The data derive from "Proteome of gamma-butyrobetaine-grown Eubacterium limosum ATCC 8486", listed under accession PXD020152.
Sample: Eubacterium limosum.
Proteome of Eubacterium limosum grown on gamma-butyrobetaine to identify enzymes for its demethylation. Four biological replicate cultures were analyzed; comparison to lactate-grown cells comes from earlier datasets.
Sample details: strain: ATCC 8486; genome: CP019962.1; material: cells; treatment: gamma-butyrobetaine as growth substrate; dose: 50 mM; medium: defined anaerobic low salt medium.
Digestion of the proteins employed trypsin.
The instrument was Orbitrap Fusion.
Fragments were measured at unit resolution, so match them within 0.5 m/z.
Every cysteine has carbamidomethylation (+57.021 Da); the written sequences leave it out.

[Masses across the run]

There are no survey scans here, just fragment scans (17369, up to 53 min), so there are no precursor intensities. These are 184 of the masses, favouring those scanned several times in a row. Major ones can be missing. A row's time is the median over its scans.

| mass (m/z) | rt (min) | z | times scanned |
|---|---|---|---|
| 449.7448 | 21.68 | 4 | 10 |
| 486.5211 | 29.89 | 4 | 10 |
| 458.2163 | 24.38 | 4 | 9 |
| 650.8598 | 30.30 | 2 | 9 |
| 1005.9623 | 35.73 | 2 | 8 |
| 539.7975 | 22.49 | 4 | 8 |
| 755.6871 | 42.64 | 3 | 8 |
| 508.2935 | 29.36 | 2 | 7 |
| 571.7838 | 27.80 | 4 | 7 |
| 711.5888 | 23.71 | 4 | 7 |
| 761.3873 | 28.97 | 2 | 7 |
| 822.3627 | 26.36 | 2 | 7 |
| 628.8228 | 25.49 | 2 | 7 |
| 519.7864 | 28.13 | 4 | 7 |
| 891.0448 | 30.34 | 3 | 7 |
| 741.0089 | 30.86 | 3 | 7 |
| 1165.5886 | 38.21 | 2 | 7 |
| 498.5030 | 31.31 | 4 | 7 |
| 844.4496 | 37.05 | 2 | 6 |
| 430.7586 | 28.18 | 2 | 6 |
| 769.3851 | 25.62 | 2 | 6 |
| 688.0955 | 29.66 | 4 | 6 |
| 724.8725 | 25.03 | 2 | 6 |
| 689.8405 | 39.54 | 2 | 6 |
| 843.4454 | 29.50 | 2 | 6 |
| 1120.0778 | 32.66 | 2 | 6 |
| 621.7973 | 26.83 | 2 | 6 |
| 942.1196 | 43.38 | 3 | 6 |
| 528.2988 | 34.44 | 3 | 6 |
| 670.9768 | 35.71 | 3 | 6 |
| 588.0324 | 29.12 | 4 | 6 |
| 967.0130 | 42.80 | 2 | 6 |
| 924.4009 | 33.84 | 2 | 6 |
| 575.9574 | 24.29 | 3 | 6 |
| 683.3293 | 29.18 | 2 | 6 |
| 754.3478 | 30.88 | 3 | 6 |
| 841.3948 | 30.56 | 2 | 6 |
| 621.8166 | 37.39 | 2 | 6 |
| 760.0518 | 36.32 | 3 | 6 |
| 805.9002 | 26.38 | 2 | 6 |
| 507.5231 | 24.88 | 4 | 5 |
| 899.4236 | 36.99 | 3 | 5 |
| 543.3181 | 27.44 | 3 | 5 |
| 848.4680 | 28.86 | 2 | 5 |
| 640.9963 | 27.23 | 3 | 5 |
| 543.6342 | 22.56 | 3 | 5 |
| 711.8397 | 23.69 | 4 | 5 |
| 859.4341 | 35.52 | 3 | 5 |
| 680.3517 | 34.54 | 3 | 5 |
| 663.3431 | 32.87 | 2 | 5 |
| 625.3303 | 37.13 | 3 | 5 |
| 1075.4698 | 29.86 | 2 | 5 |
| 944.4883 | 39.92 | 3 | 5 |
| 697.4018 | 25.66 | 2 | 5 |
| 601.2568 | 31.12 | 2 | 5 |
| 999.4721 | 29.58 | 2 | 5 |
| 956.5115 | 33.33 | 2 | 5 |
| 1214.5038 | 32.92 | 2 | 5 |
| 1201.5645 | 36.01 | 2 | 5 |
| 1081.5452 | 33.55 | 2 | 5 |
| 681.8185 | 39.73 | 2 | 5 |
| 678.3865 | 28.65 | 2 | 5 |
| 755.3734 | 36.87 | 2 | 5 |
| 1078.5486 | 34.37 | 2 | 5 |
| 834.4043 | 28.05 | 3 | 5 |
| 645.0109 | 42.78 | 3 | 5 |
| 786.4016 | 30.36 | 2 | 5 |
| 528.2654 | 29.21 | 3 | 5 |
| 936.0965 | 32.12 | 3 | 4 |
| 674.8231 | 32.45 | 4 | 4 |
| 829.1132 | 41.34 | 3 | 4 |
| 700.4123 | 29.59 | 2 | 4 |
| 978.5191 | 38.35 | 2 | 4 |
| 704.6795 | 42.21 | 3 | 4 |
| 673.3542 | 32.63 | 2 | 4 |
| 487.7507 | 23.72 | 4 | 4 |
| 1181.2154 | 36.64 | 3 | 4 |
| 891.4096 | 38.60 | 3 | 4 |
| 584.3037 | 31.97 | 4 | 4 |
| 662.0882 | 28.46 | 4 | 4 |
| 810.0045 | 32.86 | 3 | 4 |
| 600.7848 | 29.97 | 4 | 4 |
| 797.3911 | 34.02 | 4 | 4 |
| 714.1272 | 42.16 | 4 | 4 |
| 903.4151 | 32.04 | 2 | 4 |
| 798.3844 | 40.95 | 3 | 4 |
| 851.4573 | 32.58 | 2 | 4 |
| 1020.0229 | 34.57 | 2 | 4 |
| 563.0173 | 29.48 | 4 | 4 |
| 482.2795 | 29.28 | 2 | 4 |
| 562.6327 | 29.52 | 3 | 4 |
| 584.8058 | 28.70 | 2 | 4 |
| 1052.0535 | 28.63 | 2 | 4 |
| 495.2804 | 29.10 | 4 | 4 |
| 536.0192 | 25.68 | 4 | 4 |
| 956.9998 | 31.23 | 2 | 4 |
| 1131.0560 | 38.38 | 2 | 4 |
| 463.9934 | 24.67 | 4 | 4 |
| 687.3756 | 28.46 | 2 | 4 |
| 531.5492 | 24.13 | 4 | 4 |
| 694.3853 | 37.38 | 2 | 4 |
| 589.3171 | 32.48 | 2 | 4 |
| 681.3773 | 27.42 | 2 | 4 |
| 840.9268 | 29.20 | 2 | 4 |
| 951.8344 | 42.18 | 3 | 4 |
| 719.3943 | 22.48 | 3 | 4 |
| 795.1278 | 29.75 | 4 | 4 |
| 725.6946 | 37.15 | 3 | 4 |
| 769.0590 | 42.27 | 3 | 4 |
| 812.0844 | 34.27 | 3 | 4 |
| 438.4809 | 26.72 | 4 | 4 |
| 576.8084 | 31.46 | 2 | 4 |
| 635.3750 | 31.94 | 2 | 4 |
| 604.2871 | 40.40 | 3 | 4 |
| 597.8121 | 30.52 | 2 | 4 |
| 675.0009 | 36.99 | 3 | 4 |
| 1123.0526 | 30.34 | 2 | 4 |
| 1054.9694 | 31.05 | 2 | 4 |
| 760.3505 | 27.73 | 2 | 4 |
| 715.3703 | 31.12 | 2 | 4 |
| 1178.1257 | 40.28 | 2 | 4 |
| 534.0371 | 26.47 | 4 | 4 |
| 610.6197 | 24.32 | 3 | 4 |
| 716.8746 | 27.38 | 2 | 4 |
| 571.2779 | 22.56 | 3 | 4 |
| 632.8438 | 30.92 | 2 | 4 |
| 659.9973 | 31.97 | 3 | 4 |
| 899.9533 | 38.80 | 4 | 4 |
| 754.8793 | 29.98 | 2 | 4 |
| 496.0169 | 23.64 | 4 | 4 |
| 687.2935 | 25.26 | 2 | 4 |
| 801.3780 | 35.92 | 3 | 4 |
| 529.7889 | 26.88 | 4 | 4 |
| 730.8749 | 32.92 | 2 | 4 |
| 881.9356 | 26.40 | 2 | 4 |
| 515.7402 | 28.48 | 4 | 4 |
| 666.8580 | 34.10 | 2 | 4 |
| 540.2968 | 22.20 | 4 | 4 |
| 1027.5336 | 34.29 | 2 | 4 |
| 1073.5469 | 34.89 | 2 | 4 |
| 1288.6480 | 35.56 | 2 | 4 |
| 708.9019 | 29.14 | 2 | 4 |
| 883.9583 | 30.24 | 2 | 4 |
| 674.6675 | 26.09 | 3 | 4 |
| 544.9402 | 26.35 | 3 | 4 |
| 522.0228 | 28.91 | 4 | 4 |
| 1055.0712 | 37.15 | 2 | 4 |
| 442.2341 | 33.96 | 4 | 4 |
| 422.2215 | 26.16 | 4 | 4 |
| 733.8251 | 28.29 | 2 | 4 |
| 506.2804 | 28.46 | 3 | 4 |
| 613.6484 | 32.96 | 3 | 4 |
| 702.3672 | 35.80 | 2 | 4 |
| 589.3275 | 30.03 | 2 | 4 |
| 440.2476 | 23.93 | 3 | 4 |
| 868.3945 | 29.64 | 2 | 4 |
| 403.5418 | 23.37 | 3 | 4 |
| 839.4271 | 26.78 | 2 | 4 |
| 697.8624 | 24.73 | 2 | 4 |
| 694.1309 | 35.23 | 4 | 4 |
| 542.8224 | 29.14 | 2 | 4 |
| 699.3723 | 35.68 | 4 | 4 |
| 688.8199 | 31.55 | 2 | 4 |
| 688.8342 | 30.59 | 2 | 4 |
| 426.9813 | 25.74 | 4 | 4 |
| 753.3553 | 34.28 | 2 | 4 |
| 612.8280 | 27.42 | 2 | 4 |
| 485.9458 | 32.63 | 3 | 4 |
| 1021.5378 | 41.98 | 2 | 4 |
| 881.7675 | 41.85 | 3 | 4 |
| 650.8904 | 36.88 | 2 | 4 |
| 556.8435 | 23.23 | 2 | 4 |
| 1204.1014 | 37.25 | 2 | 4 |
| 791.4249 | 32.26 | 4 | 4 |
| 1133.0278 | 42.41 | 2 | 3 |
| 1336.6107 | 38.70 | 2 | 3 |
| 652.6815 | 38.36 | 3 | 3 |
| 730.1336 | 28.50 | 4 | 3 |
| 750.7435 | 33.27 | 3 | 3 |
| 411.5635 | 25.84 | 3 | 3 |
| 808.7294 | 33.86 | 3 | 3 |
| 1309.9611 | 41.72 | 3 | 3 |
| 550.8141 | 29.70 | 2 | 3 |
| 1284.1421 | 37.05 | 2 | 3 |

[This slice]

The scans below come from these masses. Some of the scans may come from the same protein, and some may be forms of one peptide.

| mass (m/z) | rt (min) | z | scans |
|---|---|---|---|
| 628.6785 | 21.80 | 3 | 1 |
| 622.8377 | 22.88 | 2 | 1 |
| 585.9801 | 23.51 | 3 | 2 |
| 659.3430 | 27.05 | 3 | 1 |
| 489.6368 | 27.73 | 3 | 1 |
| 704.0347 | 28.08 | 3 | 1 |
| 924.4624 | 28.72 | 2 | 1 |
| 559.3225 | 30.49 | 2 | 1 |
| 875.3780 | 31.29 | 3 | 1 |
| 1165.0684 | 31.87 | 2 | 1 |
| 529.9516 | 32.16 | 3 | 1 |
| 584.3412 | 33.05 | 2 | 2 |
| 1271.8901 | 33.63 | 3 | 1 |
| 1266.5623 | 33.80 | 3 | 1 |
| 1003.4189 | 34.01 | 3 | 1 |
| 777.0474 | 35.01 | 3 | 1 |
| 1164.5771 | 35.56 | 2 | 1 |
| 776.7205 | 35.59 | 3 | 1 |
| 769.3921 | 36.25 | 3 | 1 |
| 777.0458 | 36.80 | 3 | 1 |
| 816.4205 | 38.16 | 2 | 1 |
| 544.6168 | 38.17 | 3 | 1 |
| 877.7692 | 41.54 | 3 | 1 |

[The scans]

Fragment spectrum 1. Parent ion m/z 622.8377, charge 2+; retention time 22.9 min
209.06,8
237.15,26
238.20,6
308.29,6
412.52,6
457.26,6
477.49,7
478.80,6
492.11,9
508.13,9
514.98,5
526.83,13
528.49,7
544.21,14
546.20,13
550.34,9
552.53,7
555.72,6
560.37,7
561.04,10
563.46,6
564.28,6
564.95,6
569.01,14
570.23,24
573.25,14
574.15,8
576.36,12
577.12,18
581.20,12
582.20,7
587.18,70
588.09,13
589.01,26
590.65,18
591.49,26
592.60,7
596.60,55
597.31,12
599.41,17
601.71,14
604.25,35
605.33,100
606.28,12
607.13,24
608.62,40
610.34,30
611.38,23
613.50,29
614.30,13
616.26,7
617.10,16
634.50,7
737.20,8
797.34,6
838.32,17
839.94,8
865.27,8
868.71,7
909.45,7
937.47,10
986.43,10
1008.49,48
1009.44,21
Matched peaks:
209.06	a2
237.15	b2
308.29	b3
492.11	y4
508.13	b5
573.25	y11 2+
576.36	y5-NH3
577.12	b6-H2O
737.20	y7
838.32	y8
937.47	y9
1008.49	y10
1009.44	y10 M+1
Likeliest peptide: VHAVTSGTMTLK (confident)

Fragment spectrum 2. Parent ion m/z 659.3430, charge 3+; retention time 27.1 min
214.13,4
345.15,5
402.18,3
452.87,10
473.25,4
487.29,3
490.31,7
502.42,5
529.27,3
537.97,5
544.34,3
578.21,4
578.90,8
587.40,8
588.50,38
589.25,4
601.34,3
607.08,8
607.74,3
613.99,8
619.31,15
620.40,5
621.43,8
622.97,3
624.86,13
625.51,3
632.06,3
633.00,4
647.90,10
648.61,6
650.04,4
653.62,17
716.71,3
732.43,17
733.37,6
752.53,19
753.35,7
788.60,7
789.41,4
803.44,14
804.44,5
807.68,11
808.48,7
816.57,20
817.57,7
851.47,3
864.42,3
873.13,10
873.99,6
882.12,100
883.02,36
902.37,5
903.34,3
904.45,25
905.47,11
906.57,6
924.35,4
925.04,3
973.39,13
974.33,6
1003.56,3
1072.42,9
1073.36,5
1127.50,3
Matched peaks:
214.13	b2
345.15	b3
402.18	y7 2+
452.87	y8 2+
487.29	b9 2+
490.31	y4
502.42	y9 2+
537.97	y10 2+
544.34	b5
588.50	y16 3+
601.34	y5-H2O
619.31	y5
620.40	y5 M+1
622.97	b12 2+
653.62	p-H2O 3+
732.43	y6
733.37	y6 M+1
752.53	y14 2+
803.44	y7
804.44	y7 M+1
807.68	y15-H2O 2+
816.57	y15 2+
851.47	b16 2+
873.13	y16-H2O 2+
882.12	y16 2+
902.37	b8
903.34	b8 M+1
904.45	y8
905.47	y8 M+1
973.39	b9
974.33	b9 M+1
1003.56	y9
1072.42	b10
1073.36	b10 M+1
Likeliest peptide: NVMQADKDAVTALENTKK (confident)

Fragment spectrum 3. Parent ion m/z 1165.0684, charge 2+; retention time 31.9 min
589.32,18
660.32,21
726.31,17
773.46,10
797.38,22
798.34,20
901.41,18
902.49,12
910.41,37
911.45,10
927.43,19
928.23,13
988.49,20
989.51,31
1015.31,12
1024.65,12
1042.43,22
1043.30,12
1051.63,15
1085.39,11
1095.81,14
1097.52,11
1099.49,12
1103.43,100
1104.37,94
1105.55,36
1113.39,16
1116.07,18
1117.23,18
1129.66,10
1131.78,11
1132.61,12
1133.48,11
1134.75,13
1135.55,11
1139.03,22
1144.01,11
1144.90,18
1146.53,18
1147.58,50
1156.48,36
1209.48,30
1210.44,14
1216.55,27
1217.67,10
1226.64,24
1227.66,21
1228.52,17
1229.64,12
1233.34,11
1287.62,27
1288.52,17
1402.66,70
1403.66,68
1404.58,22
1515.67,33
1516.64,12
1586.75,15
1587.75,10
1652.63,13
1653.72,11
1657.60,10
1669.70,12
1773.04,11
Matched peaks:
589.32	y5
660.32	y6
726.31	b7-NH3
773.46	y7
797.38	b8-NH3
901.41	y8
902.49	y8 M+1
910.41	b9-NH3
911.45	b9-NH3 M+1
927.43	b9
928.23	b9 M+1
988.49	y9
1042.43	b10
1043.30	b10 M+1
1051.63	y20 2+
1103.43	y10
1113.39	b11
1216.55	y11
1217.67	y11 M+1
1226.64	b12
1227.66	b12 M+1
1287.62	y12
1288.52	y12 M+1
1402.66	y13
1403.66	y13 M+1
1515.67	y14
1516.64	y14 M+1
1586.75	y15
1587.75	y15 M+1
1669.70	b16
Likeliest peptide: QVNESNAAIDAIN(+0.98)SQIADLDAR (leaning) or QVNESNAAIDAINSQ(+0.98)IADLDAR (doubtful)

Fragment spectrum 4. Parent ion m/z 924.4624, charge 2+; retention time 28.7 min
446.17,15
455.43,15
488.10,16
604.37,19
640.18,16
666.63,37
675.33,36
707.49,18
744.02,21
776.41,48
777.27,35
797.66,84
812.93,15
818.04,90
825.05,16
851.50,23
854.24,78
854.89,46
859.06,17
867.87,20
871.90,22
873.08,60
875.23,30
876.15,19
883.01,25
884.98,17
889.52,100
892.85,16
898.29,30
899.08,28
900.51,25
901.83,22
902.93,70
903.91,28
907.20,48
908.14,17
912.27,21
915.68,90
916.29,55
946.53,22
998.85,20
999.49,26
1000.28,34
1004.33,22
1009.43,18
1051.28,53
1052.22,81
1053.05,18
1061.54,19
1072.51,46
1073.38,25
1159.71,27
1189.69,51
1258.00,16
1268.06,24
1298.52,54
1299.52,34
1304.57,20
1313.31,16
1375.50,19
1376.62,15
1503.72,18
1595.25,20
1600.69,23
Compared with scan 2, the neutral mass is about 128.10 Da lighter. The peaks in common include scan 2's b10 and b16 2+. Shifted by that mass, divided by the ion's charge: that scan's y6 to 604.37 (y5 here), y7 to 675.33 (y6 here), y8 to 776.41 (y7 here), y16 2+ to 818.04 (y15 2+ here).
Matched peaks:
604.37	y5
675.33	y6
776.41	y7
818.04	y15 2+
851.50	b16 2+
915.68	p-H2O 2+
916.29	p-NH3 2+
946.53	y9
1061.54	y10
1072.51	b10
1073.38	b10 M+1
1189.69	y11
1304.57	y12
1503.72	y14
1600.69	b15
Likeliest peptide: NVMQADKDAVTALENTK (confident)

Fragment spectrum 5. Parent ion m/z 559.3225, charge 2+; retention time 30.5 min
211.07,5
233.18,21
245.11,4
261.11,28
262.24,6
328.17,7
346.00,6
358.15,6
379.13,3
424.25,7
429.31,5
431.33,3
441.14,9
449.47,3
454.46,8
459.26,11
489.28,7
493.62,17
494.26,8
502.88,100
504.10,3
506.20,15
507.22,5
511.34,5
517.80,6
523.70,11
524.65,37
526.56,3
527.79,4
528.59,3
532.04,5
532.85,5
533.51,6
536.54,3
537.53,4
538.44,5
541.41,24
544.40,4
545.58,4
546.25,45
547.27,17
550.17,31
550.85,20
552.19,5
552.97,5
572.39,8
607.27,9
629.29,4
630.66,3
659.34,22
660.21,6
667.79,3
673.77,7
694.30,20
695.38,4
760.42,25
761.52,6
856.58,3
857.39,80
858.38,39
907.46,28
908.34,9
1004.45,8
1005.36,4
Matched peaks:
211.07	b2
441.14	b4-H2O
454.46	y9 2+
459.26	b4
489.28	y5
502.88	y10 2+
546.25	y6
547.27	y6 M+1
550.17	p-H2O 2+
572.39	b5
629.29	b6
659.34	y7
660.21	y7 M+1
760.42	y8
761.52	y8 M+1
856.58	b9
907.46	y9
908.34	y9 M+1
1004.45	y10
1005.36	y10 M+1
Likeliest peptide: IPFTIGGGISR (confident)

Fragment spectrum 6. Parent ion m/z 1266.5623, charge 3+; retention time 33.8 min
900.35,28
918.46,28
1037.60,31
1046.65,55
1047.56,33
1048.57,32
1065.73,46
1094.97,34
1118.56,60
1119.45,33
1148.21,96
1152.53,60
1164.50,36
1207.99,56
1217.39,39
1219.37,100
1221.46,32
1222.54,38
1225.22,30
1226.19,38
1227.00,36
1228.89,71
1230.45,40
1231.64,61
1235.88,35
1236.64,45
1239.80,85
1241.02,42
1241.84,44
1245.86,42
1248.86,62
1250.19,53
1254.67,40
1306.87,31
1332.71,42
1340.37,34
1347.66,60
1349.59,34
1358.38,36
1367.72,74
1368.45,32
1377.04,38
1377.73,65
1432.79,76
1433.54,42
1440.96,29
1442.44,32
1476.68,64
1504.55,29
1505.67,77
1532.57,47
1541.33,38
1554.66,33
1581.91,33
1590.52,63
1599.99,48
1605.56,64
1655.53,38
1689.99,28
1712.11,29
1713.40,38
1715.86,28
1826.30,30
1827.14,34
Matched peaks:
900.35	y8-H2O
918.46	y8
1046.65	b18 2+ or b9
1118.56	y10
1119.45	y10 M+1
1148.21	y20 2+
1219.37	y11
1226.19	b21 2+
1347.66	y12
1377.04	y24 2+
1432.79	b12
1440.96	b25 2+
1476.68	y13
1590.52	b28 2+
1605.56	y14
1712.11	b30 2+
1715.86	b15-H2O
1826.30	b32 2+
Likeliest peptide: MEQNVDETVKEEATEEQTTEEQTAEEAVEDVEK (fairly confident)

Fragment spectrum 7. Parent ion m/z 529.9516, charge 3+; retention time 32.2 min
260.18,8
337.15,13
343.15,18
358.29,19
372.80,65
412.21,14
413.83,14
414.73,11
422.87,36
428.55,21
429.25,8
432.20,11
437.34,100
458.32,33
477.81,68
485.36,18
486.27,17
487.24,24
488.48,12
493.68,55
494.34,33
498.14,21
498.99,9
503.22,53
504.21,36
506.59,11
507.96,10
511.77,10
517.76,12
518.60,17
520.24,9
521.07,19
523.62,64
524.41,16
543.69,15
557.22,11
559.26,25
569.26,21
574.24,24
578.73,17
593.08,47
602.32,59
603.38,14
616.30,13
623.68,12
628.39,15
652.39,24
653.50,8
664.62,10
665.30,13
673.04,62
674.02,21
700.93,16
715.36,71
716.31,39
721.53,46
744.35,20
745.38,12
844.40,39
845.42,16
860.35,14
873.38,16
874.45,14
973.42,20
Matched peaks:
260.18	y2
337.15	b6 2+
358.29	y6 2+
372.80	b7 2+
412.21	b4
422.87	y7 2+
437.34	b8 2+
458.32	y8 2+
493.68	b9 2+
559.26	b5
602.32	y5
603.38	y5 M+1
665.30	b12 2+
673.04	y12 2+
715.36	y6
716.31	y6 M+1
721.53	b13 2+
744.35	b7
745.38	b7 M+1
844.40	y7
845.42	y7 M+1
873.38	b8
Likeliest peptide: KDPAFNAELNDLLK (confident)

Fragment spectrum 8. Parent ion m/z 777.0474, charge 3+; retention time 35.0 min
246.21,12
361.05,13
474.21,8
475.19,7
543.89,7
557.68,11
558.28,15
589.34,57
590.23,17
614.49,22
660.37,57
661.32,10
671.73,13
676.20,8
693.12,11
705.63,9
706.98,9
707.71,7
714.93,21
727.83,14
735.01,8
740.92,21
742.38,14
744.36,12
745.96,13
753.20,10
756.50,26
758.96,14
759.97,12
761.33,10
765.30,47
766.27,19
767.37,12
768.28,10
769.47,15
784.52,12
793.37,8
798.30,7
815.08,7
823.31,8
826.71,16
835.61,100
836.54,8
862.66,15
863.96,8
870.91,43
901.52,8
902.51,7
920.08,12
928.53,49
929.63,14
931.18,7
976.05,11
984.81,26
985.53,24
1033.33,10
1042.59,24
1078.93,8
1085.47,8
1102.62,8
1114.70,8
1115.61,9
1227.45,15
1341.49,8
Matched peaks:
246.21	y2
474.21	y4
558.28	b5
589.34	y5
590.23	y5 M+1
614.49	b12 2+
660.37	y6
661.32	y6 M+1
714.93	b14 2+
744.36	b7
784.52	y15-H2O 2+
793.37	y15 2+
798.30	b8-NH3
835.61	b16 2+
870.91	b17 2+
901.52	y8
928.53	b18 2+ or b9
976.05	b19-H2O 2+
1042.59	b20 2+ or y20-H2O 2+
1102.62	y10
Likeliest peptide: QVNESN(+0.98)AAIDAINSQIADLDAR (tentative) or QVN(+0.98)ESNAAIDAINSQIADLDAR (doubtful) or Q(+0.98)VNESNAAIDAINSQIADLDAR (doubtful)

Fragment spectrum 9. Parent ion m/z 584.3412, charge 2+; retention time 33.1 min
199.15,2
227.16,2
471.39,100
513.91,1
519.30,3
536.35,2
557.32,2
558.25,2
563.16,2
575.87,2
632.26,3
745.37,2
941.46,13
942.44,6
Matched peaks:
199.15	a2
227.16	b2
471.39	y8 2+
536.35	b5
632.26	y5
745.37	y6
941.46	y8
942.44	y8 M+1
Likeliest peptide: LLPVLDNLDR (fairly confident)

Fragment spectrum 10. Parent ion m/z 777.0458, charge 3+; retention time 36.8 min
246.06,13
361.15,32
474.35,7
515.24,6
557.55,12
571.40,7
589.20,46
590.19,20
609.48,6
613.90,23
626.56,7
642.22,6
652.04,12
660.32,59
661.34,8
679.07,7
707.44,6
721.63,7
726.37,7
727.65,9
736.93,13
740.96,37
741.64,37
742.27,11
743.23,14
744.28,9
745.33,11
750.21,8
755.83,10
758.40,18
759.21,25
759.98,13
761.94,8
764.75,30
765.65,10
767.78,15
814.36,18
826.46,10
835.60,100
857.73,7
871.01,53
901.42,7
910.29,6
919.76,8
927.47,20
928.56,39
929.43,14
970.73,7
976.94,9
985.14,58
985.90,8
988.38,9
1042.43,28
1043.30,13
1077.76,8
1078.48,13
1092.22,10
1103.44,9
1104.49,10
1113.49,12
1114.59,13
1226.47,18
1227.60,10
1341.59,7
Matched peaks:
246.06	y2
361.15	y3
474.35	y4
557.55	b11 2+
589.20	y5
590.19	y5 M+1
613.90	b12 2+
642.22	y6-H2O
660.32	y6
661.34	y6 M+1
726.37	b7-NH3
743.23	b7
758.40	y14 2+
814.36	b8
826.46	b16-H2O 2+
835.60	b16 2+
871.01	b17 2+
901.42	y8
910.29	b9-NH3
927.47	b9
928.56	b18 2+
985.14	b19 2+
988.38	y9
1042.43	b10 or b20 2+
1078.48	b21 2+
1092.22	y21-H2O 2+
1103.44	y10
1113.49	b11
1226.47	b12
1227.60	b12 M+1
1341.59	b13
Likeliest peptide: QVNESNAAIDAIN(+0.98)SQIADLDAR (fairly confident)

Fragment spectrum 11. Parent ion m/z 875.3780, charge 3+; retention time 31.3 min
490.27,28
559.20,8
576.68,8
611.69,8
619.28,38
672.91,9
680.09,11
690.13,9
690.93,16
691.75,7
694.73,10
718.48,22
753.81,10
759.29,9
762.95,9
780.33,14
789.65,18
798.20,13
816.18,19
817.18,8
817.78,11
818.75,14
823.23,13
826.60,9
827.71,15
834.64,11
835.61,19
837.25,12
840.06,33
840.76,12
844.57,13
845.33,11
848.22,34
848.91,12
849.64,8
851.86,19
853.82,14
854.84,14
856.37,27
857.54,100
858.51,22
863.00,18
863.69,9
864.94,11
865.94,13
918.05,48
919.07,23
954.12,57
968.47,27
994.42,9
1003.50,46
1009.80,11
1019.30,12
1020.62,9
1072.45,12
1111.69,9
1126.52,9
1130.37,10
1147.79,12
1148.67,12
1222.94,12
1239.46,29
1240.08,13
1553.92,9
Matched peaks:
490.27	y4
619.28	y5
718.48	y6
753.81	b13 2+
780.33	b14-H2O 2+
789.65	b14 2+ or y7
853.82	b15 2+ or y15 2+
954.12	b17 2+
968.47	y17 2+
994.42	b18-H2O 2+
1003.50	b18 2+
1019.30	b9
1130.37	b10-H2O
Likeliest peptide: EEATEEQTTEEQTAEEAVEDVEK (fairly confident)

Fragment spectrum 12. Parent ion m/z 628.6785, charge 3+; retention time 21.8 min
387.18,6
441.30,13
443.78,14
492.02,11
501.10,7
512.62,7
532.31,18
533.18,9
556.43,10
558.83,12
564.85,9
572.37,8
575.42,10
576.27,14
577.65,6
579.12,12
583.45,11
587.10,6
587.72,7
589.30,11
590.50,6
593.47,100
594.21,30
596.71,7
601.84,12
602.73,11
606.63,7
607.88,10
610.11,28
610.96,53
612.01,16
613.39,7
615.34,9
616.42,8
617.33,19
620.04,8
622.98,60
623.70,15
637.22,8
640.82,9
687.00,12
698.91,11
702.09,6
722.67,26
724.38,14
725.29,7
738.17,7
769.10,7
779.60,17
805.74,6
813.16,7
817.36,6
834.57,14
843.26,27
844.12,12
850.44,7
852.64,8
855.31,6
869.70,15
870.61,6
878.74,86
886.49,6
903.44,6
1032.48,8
Matched peaks:
387.18	y3-NH3
441.30	b4
532.31	y4
593.47	b6-H2O
622.98	p-H2O 3+
637.22	y10 2+
687.00	y11 2+
722.67	y12 2+
724.38	b7
725.29	b7 M+1
843.26	y14 2+
852.64	b8
869.70	b15 2+ or y15-H2O 2+
878.74	y15 2+
886.49	y7-NH3
903.44	y7
1032.48	y8
Likeliest peptide: KAQIAVLQEQQDKQEK (confident)

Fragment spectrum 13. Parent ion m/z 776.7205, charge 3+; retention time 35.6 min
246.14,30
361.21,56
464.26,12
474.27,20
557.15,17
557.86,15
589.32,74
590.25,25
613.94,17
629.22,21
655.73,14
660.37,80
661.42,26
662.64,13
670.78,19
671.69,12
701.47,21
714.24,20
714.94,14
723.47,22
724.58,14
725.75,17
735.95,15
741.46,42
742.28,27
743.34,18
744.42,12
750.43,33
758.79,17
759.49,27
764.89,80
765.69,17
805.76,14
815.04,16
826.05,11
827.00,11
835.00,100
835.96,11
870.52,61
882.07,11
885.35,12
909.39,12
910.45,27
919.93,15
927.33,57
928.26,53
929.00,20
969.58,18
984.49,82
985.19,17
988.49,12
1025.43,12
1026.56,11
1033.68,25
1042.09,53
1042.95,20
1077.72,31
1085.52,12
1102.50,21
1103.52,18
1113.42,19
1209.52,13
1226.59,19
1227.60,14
Relative to scan 10, the neutral mass is about 0.98 Da lighter. Recurring here: that scan's b12 2+, b17 2+, y2, y3, y4, y5, y6 and y9.
Matched peaks:
246.14	y2
361.21	y3
474.27	y4
589.32	y5
590.25	y5 M+1
613.94	b12 2+
660.37	y6
661.42	y6 M+1
670.78	b13 2+
701.47	y13 2+
714.24	b14 2+
826.05	b16-H2O 2+
835.00	b16 2+
870.52	b17 2+
909.39	b9-H2O
910.45	b9-NH3
927.33	b9
984.49	b19 2+
988.49	y9
1025.43	b10-NH3
1042.09	b20 2+
1077.72	b21 2+
1102.50	y10
1103.52	y10 M+1
1113.42	b11
1226.59	b12
1227.60	b12 M+1
Likeliest peptide: QVNESNAAIDAINSQIADLDAR (confident)

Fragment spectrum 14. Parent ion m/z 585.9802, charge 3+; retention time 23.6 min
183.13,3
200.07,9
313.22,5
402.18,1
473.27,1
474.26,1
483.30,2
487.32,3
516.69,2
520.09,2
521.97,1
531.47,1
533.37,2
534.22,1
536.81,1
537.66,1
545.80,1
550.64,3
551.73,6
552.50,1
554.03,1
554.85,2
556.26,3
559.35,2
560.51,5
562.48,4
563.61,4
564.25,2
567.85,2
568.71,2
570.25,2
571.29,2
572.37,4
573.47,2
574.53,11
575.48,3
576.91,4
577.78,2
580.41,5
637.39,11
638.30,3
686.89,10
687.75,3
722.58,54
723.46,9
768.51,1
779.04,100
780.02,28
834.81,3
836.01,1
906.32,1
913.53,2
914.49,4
Relative to scan 12, this peptide measures about 128.09 Da lighter. Recurring here: that scan's y10 2+, y11 2+ and y12 2+. Moved by the same mass, divided by the ion's charge: that scan's b4 to 313.22 (b3 here), y14 2+ to 779.04 (y13 2+ here).
Matched peaks:
183.13	b2-NH3
200.07	b2
313.22	b3
483.30	b5
562.48	y14 3+
637.39	y10 2+
686.89	y11 2+
722.58	y12 2+
779.04	y13 2+
Likeliest peptide: AQIAVLQEQQDKQEK (fairly confident)

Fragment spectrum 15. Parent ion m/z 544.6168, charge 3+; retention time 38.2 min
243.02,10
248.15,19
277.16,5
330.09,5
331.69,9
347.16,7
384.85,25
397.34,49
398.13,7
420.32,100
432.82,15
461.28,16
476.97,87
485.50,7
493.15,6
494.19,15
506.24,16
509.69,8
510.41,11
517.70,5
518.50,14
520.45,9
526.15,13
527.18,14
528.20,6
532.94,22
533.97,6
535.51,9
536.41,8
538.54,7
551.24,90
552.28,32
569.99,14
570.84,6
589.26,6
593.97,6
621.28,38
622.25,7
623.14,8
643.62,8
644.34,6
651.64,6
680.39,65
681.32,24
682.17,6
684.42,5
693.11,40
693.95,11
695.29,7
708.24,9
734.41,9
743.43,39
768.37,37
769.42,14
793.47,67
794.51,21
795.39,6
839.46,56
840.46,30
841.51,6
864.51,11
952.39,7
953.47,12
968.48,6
Matched peaks:
248.15	y2
330.09	b3
347.16	y3
384.85	b6 2+
397.34	y7 2+
420.32	b7 2+
432.82	y8 2+
476.97	b8 2+
493.15	b4
494.19	y4
506.24	y9 2+
551.24	y5
552.28	y5 M+1
569.99	b10 2+
621.28	b5
622.25	b5 M+1
643.62	b11 2+ or y11-NH3 2+
680.39	y6
681.32	y6 M+1
693.11	b12 2+
708.24	y12 2+
734.41	b13-H2O 2+
743.43	b13 2+
768.37	b6
769.42	b6 M+1
793.47	y7
794.51	y7 M+1
839.46	b7
840.46	b7 M+1
864.51	y8
952.39	b8
Likeliest peptide: TDIYQFALEGFVTK (confident)

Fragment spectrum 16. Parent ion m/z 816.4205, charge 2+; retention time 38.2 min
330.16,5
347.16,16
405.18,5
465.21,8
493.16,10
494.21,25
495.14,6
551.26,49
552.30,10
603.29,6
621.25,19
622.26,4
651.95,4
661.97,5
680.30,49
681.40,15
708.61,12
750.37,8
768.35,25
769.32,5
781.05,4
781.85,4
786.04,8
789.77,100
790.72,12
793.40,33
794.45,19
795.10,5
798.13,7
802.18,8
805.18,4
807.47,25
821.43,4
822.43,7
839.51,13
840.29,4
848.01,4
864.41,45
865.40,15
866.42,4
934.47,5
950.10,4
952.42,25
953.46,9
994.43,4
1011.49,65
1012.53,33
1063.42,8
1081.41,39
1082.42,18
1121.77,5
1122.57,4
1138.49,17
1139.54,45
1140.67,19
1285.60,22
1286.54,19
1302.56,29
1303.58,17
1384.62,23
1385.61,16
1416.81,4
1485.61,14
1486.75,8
The same neutral mass as scan 15, in a different charge state and at about the same time. The peaks in common include scan 15's b8, y3, y4, y5, y6, y7, y8 and y12 2+.
Matched peaks:
347.16	y3
465.21	a4
493.16	b4
494.21	y4
495.14	y4 M+1
551.26	y5
552.30	y5 M+1
603.29	b5-H2O
621.25	b5
622.26	b5 M+1
651.95	y11 2+
680.30	y6
681.40	y6 M+1
708.61	y12 2+
750.37	b6-H2O
768.35	b6
769.32	b6 M+1
793.40	y7
794.45	y7 M+1
807.47	p-H2O 2+
821.43	b7-H2O
822.43	b7-NH3
864.41	y8
865.40	y8 M+1
934.47	b8-H2O
952.42	b8
953.46	b8 M+1
994.43	y9-NH3
1011.49	y9
1012.53	y9 M+1
1063.42	b9-H2O
1081.41	b9
1082.42	b9 M+1
1138.49	b10
1139.54	y10
1140.67	y10 M+1
1285.60	b11
1286.54	b11 M+1
1302.56	y11
1303.58	y11 M+1
1384.62	b12
1385.61	b12 M+1
1485.61	b13
1486.75	b13 M+1
Likeliest peptide: TDIYQFALEGFVTK (confident)

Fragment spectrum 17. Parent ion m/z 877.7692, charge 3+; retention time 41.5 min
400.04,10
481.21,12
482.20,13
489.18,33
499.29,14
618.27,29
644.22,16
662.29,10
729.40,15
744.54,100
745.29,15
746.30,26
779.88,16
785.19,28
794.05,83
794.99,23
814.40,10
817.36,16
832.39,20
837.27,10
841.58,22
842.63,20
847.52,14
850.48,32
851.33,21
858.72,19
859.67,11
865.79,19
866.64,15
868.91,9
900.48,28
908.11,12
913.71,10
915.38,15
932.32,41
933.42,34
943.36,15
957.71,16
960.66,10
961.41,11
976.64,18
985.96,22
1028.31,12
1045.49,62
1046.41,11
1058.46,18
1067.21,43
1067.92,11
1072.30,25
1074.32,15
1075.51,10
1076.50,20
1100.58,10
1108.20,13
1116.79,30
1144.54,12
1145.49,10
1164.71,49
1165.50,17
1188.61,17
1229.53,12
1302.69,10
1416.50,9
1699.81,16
Matched peaks:
481.21	b5-H2O or b9 2+
482.20	b5-NH3
489.18	y4
499.29	b5
618.27	y5
644.22	b6-H2O
662.29	b6
744.54	b14 2+
746.30	y6
794.05	b15 2+
814.40	b8-H2O
817.36	y7
832.39	b8
841.58	b16-H2O 2+
850.48	b16 2+
900.48	y16 2+
908.11	b17 2+
915.38	y8-NH3
932.32	y8
943.36	b18 2+ or b9-H2O
961.41	b9
976.64	y18-H2O 2+
985.96	y18 2+
1045.49	y9
1046.41	y9 M+1
1067.21	y19 2+
1072.30	b20 2+
1116.79	y20 2+
1144.54	y10
1145.49	y10 M+1
1164.71	b22 2+
1229.53	b23 2+
1302.69	b12
1699.81	b16
Likeliest peptide: EAAQVYGIEIVENAVLDAQENAER (confident)

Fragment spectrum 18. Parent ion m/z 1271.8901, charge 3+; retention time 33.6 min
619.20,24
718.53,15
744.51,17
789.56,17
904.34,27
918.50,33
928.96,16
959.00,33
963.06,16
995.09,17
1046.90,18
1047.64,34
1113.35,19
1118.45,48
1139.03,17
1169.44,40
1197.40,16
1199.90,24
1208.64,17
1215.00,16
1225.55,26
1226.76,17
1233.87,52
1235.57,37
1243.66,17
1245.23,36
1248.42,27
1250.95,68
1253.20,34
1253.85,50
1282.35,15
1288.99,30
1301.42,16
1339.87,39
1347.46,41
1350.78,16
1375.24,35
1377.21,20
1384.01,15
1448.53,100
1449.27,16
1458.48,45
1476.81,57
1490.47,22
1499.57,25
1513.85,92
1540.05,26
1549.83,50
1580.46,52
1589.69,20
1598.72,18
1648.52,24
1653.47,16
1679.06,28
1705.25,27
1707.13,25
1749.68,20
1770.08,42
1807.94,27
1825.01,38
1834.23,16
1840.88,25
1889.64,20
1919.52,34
Relative to scan 6, this peptide measures about 15.98 Da heavier. The peaks in common include scan 6's y8, y10 and y12. Shifted by that mass, divided by the ion's charge: that scan's b21 2+ to 1233.87.
Matched peaks:
619.20	y5
718.53	y6
789.56	y7
904.34	y16 2+
918.50	y8
995.09	b17-H2O 2+
1047.64	y9
1118.45	y10
1139.03	y20-H2O 2+
1169.44	b20 2+
1233.87	b21 2+
1248.42	y22 2+
1288.99	b22-H2O 2+
1301.42	b11-H2O
1347.46	y12
1375.24	b24-H2O 2+
1384.01	b24 2+
1448.53	b12 or b25 2+
1476.81	y13 or y26 2+
1648.52	y29 2+
1705.25	y30 2+
1749.68	b15
1770.08	b31 2+
1807.94	y16
1834.23	b32 2+ or y32 2+
Likeliest peptide: M(+15.99)EQNVDETVKEEATEEQTTEEQTAEEAVEDVEK (confident)

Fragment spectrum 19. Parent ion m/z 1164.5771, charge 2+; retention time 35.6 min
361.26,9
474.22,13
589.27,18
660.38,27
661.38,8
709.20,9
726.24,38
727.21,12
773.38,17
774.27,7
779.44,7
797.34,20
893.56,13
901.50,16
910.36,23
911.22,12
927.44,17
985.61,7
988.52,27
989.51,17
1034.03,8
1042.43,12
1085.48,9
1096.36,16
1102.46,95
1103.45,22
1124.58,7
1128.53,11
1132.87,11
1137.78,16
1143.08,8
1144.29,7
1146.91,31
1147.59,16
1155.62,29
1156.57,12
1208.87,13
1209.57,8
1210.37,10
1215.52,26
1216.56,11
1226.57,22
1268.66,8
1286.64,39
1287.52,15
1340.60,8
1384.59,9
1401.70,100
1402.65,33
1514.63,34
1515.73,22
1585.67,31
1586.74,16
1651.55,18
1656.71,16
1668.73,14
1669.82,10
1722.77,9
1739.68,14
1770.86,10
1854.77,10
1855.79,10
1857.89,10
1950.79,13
The same neutral mass as scan 13, in a different charge state and at about the same time. Recurring here: scan 13's b9, b12, y3, y4, y5, y6, y9 and y10.
Matched peaks:
361.26	y3
474.22	y4
589.27	y5
660.38	y6
661.38	y6 M+1
726.24	b7-NH3
727.21	b7-NH3 M+1
773.38	y7
774.27	y7 M+1
797.34	b8-NH3
901.50	y8
910.36	b9-NH3
911.22	b9-NH3 M+1
927.44	b9
988.52	y9
989.51	y9 M+1
1042.43	b10
1085.48	y10-NH3 or a11
1102.46	y10
1103.45	y10 M+1
1155.62	p-H2O 2+
1209.57	b12-NH3
1215.52	y11
1216.56	y11 M+1
1226.57	b12
1268.66	y12-H2O
1286.64	y12
1287.52	y12 M+1
1340.60	b13
1384.59	y13-NH3
1401.70	y13
1402.65	y13 M+1
1514.63	y14
1515.73	y14 M+1
1585.67	y15
1586.74	y15 M+1
1656.71	y16
1668.73	b16
1669.82	b16 M+1
1722.77	b17-NH3
1770.86	y17
1854.77	b18
1855.79	b18 M+1
1857.89	y18
Likeliest peptide: QVNESNAAIDAINSQIADLDAR (confident)

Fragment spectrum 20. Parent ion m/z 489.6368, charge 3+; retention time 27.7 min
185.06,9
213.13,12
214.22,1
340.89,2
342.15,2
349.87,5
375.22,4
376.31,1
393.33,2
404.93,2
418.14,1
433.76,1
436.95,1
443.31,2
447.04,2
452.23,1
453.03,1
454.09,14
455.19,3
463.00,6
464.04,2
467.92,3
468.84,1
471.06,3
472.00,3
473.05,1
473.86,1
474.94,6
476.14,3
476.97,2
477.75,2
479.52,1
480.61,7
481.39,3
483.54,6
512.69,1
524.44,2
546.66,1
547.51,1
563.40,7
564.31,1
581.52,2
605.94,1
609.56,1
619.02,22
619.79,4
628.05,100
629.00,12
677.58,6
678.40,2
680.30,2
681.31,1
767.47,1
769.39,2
Matched peaks:
185.06	a2
213.13	b2
349.87	y6 2+
375.22	y3
376.31	y3 M+1
443.31	b4
563.40	y10 2+
619.02	y11-H2O 2+
628.05	y11 2+
677.58	y12 2+
Likeliest peptide: LVETKPTPILSIR (confident)

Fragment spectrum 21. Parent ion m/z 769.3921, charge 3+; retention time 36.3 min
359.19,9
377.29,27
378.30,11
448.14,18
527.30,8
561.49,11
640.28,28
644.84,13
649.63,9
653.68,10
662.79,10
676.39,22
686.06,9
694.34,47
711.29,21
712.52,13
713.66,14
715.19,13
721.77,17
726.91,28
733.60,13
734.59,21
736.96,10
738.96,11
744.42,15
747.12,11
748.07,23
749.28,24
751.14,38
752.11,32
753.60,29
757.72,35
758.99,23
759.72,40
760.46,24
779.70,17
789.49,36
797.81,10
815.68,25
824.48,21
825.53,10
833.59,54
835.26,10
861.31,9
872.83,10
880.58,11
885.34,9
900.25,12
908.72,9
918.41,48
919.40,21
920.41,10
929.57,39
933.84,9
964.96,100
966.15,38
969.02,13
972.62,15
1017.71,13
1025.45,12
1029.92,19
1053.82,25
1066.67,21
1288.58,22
Matched peaks: -
Likeliest peptide: unknown

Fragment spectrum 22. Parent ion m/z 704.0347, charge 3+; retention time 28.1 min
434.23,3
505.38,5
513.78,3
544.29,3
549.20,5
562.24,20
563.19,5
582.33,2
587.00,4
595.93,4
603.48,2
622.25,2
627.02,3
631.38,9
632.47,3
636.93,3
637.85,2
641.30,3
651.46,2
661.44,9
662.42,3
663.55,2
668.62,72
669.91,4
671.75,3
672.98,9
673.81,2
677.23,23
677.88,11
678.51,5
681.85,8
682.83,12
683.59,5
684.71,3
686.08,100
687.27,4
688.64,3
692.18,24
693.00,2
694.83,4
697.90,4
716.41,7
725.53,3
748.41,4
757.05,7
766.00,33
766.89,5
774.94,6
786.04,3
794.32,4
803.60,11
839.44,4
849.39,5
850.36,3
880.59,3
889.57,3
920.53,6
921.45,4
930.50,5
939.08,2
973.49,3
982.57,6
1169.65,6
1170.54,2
Matched peaks:
434.23	y4
505.38	y5
562.24	y6 or b5
631.38	b12 2+
661.44	y7
662.42	y7 M+1
672.98	b13-H2O 2+
677.88	y14 2+
681.85	b13 2+
748.41	y8
766.00	b15-H2O 2+ or y16-H2O 2+
803.60	b16 2+
849.39	y9
850.36	y9 M+1
920.53	y10
921.45	y10 M+1
Likeliest peptide: LATLYGHM(+15.99)SSIATSVGATVSK (confident)

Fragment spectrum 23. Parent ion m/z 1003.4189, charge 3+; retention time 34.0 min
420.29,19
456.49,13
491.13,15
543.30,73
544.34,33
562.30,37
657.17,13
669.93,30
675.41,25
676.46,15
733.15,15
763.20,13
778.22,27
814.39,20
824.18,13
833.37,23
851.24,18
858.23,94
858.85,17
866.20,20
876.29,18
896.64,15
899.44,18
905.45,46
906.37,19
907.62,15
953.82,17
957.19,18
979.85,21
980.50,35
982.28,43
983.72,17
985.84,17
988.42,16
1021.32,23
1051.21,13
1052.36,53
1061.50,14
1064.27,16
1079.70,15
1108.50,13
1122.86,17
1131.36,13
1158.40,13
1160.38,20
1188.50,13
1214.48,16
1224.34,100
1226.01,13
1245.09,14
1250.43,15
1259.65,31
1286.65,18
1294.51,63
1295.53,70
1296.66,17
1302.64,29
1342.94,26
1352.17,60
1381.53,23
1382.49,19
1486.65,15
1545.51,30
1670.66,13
Matched peaks: -
Likeliest peptide: unidentified

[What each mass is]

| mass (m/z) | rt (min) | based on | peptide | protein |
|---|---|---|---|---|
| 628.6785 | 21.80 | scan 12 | KAQIAVLQEQQDKQEK | Peptidoglycan DD-metalloendopeptidase family protein (A0AAC9QQD0) |
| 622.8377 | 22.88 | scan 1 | VHAVTSGTMTLK | trpB |
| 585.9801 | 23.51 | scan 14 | AQIAVLQEQQDKQEK | Peptidoglycan DD-metalloendopeptidase family protein (A0AAC9QQD0) |
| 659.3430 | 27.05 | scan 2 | NVMQADKDAVTALENTKK | Peptidoglycan DD-metalloendopeptidase family protein (A0AAC9QQD0) |
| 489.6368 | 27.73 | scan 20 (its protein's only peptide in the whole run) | LVETKPTPILSIR | MerR family transcriptional regulator (A0AAC9QXL6) (rests on one peptide) |
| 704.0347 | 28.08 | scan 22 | LATLYGHM(+15.99)SSIATSVGATVSK | Peptidoglycan DD-metalloendopeptidase family protein (A0AAC9QQD0) |
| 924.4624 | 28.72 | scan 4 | NVMQADKDAVTALENTK | Peptidoglycan DD-metalloendopeptidase family protein (A0AAC9QQD0) |
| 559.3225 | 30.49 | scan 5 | IPFTIGGGISR | hisF |
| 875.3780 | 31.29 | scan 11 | EEATEEQTTEEQTAEEAVEDVEK | grpE |
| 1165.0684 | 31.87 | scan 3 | QVNESNAAIDAIN(+0.98)SQIADLDAR (site uncertain) | Peptidoglycan DD-metalloendopeptidase family protein (A0AAC9QQD0) |
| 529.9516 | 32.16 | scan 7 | KDPAFNAELNDLLK | trpB |
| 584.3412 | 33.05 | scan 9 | LLPVLDNLDR | grpE |
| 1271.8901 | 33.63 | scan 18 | M(+15.99)EQNVDETVKEEATEEQTTEEQTAEEAVEDVEK | grpE |
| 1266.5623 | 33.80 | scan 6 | MEQNVDETVKEEATEEQTTEEQTAEEAVEDVEK | grpE |
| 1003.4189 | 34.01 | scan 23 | no label | - |
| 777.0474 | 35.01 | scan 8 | QVNESN(+0.98)AAIDAINSQIADLDAR (site uncertain) | Peptidoglycan DD-metalloendopeptidase family protein (A0AAC9QQD0) |
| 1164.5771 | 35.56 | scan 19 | QVNESNAAIDAINSQIADLDAR | Peptidoglycan DD-metalloendopeptidase family protein (A0AAC9QQD0) |
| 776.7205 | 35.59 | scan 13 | QVNESNAAIDAINSQIADLDAR | Peptidoglycan DD-metalloendopeptidase family protein (A0AAC9QQD0) |
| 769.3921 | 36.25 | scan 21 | no label | - |
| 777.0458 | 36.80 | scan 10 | QVNESNAAIDAIN(+0.98)SQIADLDAR | Peptidoglycan DD-metalloendopeptidase family protein (A0AAC9QQD0) |
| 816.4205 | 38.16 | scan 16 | TDIYQFALEGFVTK | grpE |
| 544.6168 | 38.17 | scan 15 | TDIYQFALEGFVTK | grpE |
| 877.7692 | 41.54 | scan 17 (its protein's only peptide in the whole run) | EAAQVYGIEIVENAVLDAQENAER | 23S rRNA (Uracil-5-)-methyltransferase RumA (A0AAC9QW25) (rests on one peptide) |

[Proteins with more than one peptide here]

- Scans 1 and 7: 2 peptides of Tryptophan synthase beta chain (trpB, A0ABT5UJV6). These scans cover residues 34-47 and 154-165 of its 394 residues.
- Scans 2, 3, 4, 8, 10, 12, 13, 14, 19 and 22: 6 peptides of Peptidoglycan DD-metalloendopeptidase family protein (B2M23_00220, A0AAC9QQD0). These scans cover residues 61-82, 87-102, 141-158 and 313-333 of its 377 residues.
- Scans 6, 9, 11, 15, 16 and 18: 4 peptides of Protein GrpE (grpE, A0AAC9QU23). These scans cover residues 7-39 and 74-97 of its 186 residues.